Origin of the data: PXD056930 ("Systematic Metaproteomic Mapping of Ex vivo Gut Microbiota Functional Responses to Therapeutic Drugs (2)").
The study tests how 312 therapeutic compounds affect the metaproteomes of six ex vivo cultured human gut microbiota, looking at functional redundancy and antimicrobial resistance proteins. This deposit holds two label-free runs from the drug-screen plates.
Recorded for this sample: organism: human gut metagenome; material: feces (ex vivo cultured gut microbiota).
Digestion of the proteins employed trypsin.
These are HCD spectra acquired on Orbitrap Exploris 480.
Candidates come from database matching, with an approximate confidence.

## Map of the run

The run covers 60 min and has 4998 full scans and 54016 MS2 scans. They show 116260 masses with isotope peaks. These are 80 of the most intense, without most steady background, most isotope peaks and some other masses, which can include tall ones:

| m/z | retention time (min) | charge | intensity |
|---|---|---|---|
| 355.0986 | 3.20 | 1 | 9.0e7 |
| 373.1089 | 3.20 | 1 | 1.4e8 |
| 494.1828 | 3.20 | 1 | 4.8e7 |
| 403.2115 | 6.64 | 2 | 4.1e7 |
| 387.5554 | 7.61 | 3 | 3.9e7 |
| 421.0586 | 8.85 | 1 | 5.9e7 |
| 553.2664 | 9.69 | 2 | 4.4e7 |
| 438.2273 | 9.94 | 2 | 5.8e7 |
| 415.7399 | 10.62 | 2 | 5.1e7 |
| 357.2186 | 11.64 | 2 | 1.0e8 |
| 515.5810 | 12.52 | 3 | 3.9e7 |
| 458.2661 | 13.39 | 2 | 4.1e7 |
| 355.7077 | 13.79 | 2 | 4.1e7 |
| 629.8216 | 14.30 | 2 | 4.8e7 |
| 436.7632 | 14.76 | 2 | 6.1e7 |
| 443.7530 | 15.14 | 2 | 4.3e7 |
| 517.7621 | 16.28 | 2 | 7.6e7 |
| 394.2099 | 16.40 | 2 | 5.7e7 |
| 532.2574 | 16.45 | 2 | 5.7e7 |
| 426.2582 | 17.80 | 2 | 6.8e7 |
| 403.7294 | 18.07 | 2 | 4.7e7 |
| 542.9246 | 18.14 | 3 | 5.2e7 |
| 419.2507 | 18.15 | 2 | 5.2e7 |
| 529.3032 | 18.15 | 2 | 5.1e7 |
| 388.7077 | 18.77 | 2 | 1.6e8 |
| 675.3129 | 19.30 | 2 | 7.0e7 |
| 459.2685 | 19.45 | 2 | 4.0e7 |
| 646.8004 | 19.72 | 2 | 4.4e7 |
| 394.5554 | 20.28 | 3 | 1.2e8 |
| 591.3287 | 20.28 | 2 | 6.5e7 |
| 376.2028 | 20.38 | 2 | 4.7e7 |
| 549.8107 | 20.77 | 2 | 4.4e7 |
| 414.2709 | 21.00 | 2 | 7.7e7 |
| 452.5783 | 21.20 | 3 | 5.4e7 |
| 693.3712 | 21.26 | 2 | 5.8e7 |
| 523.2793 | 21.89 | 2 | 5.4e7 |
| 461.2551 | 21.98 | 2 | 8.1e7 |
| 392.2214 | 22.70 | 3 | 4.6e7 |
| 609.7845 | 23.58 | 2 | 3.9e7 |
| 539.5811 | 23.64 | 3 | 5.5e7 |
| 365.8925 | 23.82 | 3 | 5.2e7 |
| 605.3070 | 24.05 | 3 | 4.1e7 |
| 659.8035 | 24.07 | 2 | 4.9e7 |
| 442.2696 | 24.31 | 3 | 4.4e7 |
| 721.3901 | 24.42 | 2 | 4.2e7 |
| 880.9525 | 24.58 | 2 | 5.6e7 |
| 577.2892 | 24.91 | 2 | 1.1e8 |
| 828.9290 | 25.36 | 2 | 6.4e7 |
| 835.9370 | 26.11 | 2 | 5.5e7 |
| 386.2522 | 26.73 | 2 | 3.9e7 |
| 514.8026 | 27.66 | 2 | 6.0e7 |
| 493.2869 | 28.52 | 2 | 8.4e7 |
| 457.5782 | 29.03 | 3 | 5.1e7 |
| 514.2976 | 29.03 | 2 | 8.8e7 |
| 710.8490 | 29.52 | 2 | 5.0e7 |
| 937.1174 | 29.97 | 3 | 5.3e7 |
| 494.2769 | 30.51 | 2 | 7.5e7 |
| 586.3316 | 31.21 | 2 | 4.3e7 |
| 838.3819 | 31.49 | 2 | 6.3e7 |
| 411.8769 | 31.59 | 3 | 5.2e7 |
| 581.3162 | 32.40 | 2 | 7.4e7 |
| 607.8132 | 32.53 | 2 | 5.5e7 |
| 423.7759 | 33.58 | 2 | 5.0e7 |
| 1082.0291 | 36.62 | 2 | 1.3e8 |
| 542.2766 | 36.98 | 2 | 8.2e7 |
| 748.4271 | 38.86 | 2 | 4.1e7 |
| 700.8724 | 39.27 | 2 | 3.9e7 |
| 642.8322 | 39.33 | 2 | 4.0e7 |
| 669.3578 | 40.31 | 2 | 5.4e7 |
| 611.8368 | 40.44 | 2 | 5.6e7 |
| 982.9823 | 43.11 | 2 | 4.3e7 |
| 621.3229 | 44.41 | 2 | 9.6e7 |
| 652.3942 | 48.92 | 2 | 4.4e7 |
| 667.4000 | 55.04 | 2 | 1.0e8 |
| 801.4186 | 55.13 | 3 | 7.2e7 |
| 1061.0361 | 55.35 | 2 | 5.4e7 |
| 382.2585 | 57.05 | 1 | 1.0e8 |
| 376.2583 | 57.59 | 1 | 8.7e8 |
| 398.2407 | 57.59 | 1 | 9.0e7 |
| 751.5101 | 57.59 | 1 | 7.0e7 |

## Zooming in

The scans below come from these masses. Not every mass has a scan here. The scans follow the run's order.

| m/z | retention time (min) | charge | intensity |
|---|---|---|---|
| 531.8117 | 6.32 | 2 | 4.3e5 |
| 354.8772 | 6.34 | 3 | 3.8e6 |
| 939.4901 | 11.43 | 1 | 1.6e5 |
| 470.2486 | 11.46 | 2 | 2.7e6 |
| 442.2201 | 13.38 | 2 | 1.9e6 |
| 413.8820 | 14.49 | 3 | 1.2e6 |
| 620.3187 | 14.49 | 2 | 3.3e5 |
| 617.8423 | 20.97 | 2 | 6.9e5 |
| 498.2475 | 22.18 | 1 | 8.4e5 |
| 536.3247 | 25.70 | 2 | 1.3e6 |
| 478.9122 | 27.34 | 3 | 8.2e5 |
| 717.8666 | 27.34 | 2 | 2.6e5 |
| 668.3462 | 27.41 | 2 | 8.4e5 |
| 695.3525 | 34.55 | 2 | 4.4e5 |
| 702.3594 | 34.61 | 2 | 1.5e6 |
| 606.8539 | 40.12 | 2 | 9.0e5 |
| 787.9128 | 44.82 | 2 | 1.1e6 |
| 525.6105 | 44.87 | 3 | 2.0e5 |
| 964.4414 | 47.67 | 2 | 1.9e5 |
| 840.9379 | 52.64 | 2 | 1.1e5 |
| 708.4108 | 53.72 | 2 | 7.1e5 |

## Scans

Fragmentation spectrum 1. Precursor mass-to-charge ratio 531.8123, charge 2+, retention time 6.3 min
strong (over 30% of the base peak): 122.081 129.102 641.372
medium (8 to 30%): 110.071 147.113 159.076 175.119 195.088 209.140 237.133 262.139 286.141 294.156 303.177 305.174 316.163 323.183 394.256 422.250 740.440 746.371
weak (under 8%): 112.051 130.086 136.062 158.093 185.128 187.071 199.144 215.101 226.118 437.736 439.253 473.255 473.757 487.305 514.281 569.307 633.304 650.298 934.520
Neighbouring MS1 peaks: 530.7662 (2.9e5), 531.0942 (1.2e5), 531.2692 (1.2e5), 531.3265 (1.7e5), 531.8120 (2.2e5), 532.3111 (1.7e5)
Suggested sequence: KGHVPAAQVR, near certain, 99%
Labelled peaks: Imm-H = 110.07; y1-NH3 = 158.09; y1 = 175.12; int. GHV = 294.16; b3-H2O = 305.17; b3 = 323.18; a4 = 394.26; b4 = 422.25; y8^2+ = 439.25; y6 = 641.37; y7 = 740.44; y9 = 934.52

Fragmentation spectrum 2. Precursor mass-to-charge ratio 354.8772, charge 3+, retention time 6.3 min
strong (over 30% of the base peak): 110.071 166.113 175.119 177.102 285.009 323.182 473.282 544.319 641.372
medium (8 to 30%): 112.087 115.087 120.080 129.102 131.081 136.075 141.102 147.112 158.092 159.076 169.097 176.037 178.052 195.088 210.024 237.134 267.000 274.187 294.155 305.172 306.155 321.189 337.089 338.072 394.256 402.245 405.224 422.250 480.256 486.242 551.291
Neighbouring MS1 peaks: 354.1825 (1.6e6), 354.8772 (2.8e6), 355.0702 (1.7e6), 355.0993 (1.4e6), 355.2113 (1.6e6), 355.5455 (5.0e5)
The same neutral mass as scan 1, at another charge and at about the same time. Recurring here: scan 1's b3, b4, y1 and y6.
Suggested sequence: KGHVPAAQVR, near certain, 99%
Labelled peaks: Imm-H = 110.07; Imm-R-NH3 = 112.09; y1-NH3 = 158.09; b2-NH3 = 169.10; y1 = 175.12; int. GH = 195.09; int. HV = 237.13; y2 = 274.19; int. GHV = 294.16; b3-H2O = 305.17; b3-NH3 = 306.16; y6^2+ = 321.19; b3 = 323.18; a4 = 394.26; y3 = 402.25; b4-NH3 = 405.22; b4 = 422.25; y4 = 473.28; y5 = 544.32; y6 = 641.37

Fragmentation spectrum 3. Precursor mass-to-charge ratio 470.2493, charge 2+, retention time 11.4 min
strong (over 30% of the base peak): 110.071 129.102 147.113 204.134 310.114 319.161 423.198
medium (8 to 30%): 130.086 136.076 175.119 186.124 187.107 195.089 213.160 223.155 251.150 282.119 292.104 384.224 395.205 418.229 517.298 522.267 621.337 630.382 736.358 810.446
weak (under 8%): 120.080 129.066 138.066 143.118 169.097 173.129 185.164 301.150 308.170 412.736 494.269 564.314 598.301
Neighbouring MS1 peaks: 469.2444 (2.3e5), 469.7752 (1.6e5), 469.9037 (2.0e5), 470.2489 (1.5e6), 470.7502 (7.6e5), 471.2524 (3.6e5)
Suggested sequence: DGHLVVN[Deamidated]GK, near certain, 99%
Labelled peaks: Imm-H = 110.07; y1-H2O = 129.10; y1-NH3 = 130.09; y1 = 147.11; int. LV-CO = 185.16; y2-H2O = 186.12; y2-NH3 = 187.11; int. GH = 195.09; y2 = 204.13; int. LV = 213.16; int. HL-CO = 223.16; int. HL = 251.15; a3 = 282.12; b3-H2O = 292.10; y3-H2O = 301.15; int. GHL = 308.17; b3 = 310.11; y3 = 319.16; y7^2+ = 384.22; a4 = 395.21; y8^2+ = 412.74; y4 = 418.23; b4 = 423.20; a5 = 494.27; y5 = 517.30; b5 = 522.27; b6 = 621.34; y6 = 630.38; b7 = 736.36

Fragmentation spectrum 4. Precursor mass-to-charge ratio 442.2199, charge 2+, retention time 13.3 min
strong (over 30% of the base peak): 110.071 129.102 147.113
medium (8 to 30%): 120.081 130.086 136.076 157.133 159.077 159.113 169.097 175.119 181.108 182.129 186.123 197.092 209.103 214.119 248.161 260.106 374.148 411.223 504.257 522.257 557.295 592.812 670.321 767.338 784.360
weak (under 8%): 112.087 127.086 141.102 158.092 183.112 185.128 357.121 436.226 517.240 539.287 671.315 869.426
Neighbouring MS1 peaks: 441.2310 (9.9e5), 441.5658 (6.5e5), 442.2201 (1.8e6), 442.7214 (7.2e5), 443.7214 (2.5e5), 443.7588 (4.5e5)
Suggested sequence: VNMQYTK, near certain, 99%
Labelled peaks: y1-H2O = 129.10; y1-NH3 = 130.09; Imm-Y = 136.08; y1 = 147.11; a2 = 186.12; b2-NH3 = 197.09; b2 = 214.12; y2 = 248.16; int. NMQ = 374.15; y3 = 411.22; y4-NH3 = 522.26; y4 = 539.29; y5 = 670.32; y6-NH3 = 767.34; y6 = 784.36

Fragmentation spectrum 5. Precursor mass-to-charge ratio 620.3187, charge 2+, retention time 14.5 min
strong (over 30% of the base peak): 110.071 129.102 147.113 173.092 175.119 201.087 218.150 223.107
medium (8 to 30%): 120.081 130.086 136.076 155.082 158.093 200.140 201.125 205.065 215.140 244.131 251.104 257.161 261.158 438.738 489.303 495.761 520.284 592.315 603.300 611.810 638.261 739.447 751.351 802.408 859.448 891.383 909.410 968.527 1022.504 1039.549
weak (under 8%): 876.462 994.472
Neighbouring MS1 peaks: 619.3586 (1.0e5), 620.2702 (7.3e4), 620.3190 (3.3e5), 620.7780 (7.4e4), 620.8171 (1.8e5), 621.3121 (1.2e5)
Suggested sequence: AEANDHLGTIAK, near certain, 99%
Labelled peaks: Imm-H = 110.07; y1-H2O = 129.10; y1-NH3 = 130.09; y1 = 147.11; a2 = 173.09; y2-H2O = 200.14; b2 = 201.09; y2-NH3 = 201.13; int. TI = 215.14; y2 = 218.15; a3 = 244.13; y5 = 489.30; y10^2+ = 520.28; p-NH3^2+ = 611.81; b6 = 638.26; y7 = 739.45; b7 = 751.35; b9-H2O = 891.38; b9 = 909.41; y9 = 968.53; b10 = 1022.50; y10 = 1039.55

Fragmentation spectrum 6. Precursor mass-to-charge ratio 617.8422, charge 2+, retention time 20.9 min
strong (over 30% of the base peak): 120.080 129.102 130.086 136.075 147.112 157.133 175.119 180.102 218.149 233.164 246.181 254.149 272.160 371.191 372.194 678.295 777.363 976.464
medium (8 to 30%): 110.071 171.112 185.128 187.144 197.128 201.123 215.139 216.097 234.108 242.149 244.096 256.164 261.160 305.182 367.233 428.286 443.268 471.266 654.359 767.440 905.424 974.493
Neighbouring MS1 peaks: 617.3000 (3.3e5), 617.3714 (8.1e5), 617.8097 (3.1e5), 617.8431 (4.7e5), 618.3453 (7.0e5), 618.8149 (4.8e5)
Suggested sequence: RLPGETIYSAK, near certain, 99%
Labelled peaks: y1-H2O = 129.10; y1-NH3 = 130.09; Imm-Y = 136.08; y1 = 147.11; y2-NH3 = 201.12; y2 = 218.15; y3 = 305.18; b6 = 654.36; b7 = 767.44

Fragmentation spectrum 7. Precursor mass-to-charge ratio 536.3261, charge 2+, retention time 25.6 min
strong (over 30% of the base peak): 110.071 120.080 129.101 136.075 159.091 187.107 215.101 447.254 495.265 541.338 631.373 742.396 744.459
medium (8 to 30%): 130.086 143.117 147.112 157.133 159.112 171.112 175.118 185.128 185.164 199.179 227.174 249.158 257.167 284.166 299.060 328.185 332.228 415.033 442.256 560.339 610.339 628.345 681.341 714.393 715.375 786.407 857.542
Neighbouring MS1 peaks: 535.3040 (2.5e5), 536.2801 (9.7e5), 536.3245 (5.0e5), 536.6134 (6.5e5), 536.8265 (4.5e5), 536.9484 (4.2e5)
Suggested sequence: DVILALN[Deamidated]GKK, near certain, 99%
Labelled peaks: y1-H2O = 129.10; y1-NH3 = 130.09; y1 = 147.11; a2 = 187.11; b2 = 215.10; b3 = 328.19; y3 = 332.23; y4 = 447.25; y5 = 560.34; y6 = 631.37; y7 = 744.46; y8 = 857.54

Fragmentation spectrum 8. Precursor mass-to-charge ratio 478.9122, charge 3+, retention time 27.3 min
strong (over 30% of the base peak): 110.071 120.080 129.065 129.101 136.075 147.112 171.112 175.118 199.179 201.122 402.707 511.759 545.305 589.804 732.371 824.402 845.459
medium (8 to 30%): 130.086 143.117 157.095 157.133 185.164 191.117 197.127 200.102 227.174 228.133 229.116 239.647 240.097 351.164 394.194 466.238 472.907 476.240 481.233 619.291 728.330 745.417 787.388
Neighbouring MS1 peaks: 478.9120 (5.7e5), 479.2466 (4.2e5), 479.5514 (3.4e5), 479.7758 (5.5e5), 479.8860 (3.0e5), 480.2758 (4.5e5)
Suggested sequence: QQGVAFPNDFRR, near certain, 99%
Labelled peaks: Imm-F = 120.08; y1 = 175.12; int. GVA = 228.13; y3^2+ = 239.65; b2-NH3 = 240.10; y6-NH3^2+ = 394.19; y6^2+ = 402.71; b5-H2O = 466.24; p-H2O^3+ = 472.91; y7^2+ = 476.24; y8^2+ = 511.76; y10^2+ = 589.80; y6-NH3 = 787.39; b8-H2O = 824.40

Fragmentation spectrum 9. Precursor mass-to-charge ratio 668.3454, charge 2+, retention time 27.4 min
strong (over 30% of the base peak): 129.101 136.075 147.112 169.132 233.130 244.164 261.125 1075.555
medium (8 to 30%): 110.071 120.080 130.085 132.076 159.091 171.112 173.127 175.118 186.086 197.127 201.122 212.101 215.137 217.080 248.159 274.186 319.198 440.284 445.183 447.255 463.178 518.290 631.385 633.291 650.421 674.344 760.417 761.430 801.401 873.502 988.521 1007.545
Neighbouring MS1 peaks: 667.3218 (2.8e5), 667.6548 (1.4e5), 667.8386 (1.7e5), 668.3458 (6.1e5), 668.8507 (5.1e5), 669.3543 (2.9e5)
Suggested sequence: M[Oxidation]LSDIEIAQATK, near certain, 99%
Labelled peaks: y1-H2O = 129.10; y1-NH3 = 130.09; y1 = 147.11; int. LS-CO = 173.13; b2-CH4SO = 197.13; int. LS = 201.12; a2 = 233.13; y2 = 248.16; b2 = 261.13; y3 = 319.20; y4 = 447.26; b4 = 463.18; y5 = 518.29; y7 = 760.42; y8 = 873.50; y9 = 988.52; y10 = 1075.56

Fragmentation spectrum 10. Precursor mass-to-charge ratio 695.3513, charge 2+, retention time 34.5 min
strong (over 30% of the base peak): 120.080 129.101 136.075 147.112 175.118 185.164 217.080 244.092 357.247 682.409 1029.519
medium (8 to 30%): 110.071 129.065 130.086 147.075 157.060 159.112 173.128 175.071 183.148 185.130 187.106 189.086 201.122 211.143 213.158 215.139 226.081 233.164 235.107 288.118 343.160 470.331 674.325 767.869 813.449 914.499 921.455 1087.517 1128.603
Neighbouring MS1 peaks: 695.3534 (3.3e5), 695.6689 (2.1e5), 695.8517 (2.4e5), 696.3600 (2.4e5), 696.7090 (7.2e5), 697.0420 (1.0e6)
Suggested sequence: SSSVDTMPDLPLK, near certain, 99%
Labelled peaks: y1-H2O = 129.10; y1-NH3 = 130.09; a2 = 147.08; y1 = 147.11; b2-H2O = 157.06; b2 = 175.07; b3-H2O = 244.09; b4-H2O = 343.16; y3 = 357.25; y4 = 470.33; y6 = 682.41; y7 = 813.45; y8 = 914.50; y9 = 1029.52

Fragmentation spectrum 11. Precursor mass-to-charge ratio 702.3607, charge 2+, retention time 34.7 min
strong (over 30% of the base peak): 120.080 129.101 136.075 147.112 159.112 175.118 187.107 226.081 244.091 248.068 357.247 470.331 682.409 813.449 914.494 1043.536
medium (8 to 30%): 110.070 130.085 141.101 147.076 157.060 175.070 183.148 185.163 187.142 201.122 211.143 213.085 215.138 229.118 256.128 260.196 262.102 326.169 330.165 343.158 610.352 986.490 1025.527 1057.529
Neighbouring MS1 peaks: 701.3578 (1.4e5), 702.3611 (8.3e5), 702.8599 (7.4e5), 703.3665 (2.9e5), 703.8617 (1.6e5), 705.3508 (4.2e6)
Suggested sequence: no peptide assigned

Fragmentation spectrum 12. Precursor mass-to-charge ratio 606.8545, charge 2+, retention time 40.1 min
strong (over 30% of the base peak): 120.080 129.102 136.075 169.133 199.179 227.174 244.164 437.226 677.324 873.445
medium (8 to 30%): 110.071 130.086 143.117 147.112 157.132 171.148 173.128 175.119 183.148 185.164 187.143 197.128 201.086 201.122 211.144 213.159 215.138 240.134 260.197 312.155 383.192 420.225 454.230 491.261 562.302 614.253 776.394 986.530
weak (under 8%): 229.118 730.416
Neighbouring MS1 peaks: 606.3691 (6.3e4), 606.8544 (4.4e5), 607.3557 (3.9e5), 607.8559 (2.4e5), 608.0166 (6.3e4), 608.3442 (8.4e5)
Suggested sequence: LLLPVDAAC[Carbamidomethyl]IK, near certain, 99%
Labelled peaks: y1-H2O = 129.10; y1-NH3 = 130.09; y1 = 147.11; int. PV-CO = 169.13; int. LP-CO = 183.15; int. PV = 197.13; a2 = 199.18; int. LP = 211.14; b2 = 227.17; y2 = 260.20; int. PVD = 312.16; int. PVDA = 383.19; y3 = 420.23; y8^2+ = 437.23; int. PVDAA = 454.23; y4 = 491.26; y5 = 562.30; y6 = 677.32; y7 = 776.39; y8 = 873.45; y9 = 986.53

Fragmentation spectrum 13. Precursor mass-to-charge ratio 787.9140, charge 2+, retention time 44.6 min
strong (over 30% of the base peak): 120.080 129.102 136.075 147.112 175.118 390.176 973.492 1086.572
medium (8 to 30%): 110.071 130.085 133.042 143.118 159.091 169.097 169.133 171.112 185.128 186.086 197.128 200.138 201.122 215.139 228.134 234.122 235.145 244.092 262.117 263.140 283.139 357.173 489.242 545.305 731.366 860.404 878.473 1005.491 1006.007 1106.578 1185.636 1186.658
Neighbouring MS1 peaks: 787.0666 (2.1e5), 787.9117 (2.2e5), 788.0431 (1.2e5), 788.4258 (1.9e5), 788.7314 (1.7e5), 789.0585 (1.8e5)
Suggested sequence: NFQVLIEADGLAER, near certain, 99%
Labelled peaks: Imm-F = 120.08; y1 = 175.12; a2 = 234.12; int. ADG = 244.09; b2 = 262.12; int. ADGL = 357.17; b3 = 390.18; b4 = 489.24; y5 = 545.31; y7 = 731.37; y8 = 860.40; y9 = 973.49; y10 = 1086.57; y11 = 1185.64

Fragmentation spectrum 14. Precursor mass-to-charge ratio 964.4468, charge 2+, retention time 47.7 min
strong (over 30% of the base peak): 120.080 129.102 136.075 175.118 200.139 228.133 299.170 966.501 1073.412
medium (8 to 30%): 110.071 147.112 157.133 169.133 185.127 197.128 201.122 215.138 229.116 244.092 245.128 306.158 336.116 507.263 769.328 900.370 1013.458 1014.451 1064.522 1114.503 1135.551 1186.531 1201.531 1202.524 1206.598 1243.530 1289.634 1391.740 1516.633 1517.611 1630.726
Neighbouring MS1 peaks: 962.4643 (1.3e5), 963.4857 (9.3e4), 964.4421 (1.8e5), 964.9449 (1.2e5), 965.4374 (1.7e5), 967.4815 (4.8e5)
Suggested sequence: NLALGTDGIGSDMFEEMK, very likely, 90%
Labelled peaks: Imm-F = 120.08; y1-H2O = 129.10; y1 = 147.11; a2 = 200.14; b2 = 228.13; b3 = 299.17; y9 = 1073.41; y11 = 1243.53; y14 = 1516.63

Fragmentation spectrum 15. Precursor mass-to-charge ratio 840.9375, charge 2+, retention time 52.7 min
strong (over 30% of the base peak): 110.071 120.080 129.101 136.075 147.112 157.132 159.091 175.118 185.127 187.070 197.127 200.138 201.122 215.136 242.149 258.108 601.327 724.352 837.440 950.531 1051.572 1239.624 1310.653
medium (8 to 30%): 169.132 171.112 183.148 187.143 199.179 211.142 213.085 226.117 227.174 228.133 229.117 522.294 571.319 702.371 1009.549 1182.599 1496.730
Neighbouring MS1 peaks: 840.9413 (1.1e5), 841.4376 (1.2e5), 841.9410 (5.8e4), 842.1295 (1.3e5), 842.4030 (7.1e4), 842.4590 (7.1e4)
Suggested sequence: AIGEAGMTLISDLYAR, near certain, 99%
Labelled peaks: Imm-Y = 136.08; a2 = 157.13; int. IG = 171.11; y1 = 175.12; b2 = 185.13; int. GE = 187.07; int. TL-CO = 187.14; int. TL-H2O = 197.13; int. LI-CO = 199.18; int. IS = 201.12; int. TL = 215.14; int. LI = 227.17; int. DL = 229.12; b3 = 242.15; int. GEA = 258.11; y4 = 522.29; y6 = 724.35; y7 = 837.44; y8 = 950.53; y9 = 1051.57; y10 = 1182.60; y11 = 1239.62; y12 = 1310.65; y14 = 1496.73

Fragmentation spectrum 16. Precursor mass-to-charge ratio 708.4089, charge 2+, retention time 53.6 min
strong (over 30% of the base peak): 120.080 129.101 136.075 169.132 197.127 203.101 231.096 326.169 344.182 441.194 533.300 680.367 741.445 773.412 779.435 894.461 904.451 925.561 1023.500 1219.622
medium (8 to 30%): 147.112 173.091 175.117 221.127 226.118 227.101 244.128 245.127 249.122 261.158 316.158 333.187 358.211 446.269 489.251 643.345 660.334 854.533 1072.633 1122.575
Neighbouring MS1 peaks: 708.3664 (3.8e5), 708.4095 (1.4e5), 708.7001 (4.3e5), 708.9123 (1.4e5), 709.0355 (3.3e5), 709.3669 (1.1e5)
Suggested sequence: TELFAIPEVLGVK, near certain, 99%
Labelled peaks: Imm-F = 120.08; y1-H2O = 129.10; y1 = 147.11; a2 = 203.10; b2 = 231.10; b3-H2O = 326.17; b3 = 344.18; y7 = 741.45; y8 = 854.53; y9 = 925.56; y10 = 1072.63

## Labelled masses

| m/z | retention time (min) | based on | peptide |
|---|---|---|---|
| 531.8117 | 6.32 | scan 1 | KGHVPAAQVR |
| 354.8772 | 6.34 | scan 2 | KGHVPAAQVR |
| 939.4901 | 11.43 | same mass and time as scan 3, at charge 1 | DGHLVVN[Deamidated]GK |
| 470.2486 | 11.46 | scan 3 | DGHLVVN[Deamidated]GK |
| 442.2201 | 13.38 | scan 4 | VNMQYTK |
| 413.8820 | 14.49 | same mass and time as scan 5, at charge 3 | AEANDHLGTIAK |
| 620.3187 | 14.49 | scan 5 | AEANDHLGTIAK |
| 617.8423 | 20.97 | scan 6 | RLPGETIYSAK |
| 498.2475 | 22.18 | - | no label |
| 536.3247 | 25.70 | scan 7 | DVILALN[Deamidated]GKK |
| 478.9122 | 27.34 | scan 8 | QQGVAFPNDFRR |
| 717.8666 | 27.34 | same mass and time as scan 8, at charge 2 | QQGVAFPNDFRR |
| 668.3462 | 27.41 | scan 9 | M[Oxidation]LSDIEIAQATK |
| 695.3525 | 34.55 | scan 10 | SSSVDTMPDLPLK |
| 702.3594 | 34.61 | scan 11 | no label |
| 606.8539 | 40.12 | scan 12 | LLLPVDAAC[Carbamidomethyl]IK |
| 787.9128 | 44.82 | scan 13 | NFQVLIEADGLAER |
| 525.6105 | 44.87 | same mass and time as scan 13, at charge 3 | NFQVLIEADGLAER |
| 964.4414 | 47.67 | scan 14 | NLALGTDGIGSDMFEEMK |
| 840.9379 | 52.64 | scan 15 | AIGEAGMTLISDLYAR |
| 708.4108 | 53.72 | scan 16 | TELFAIPEVLGVK |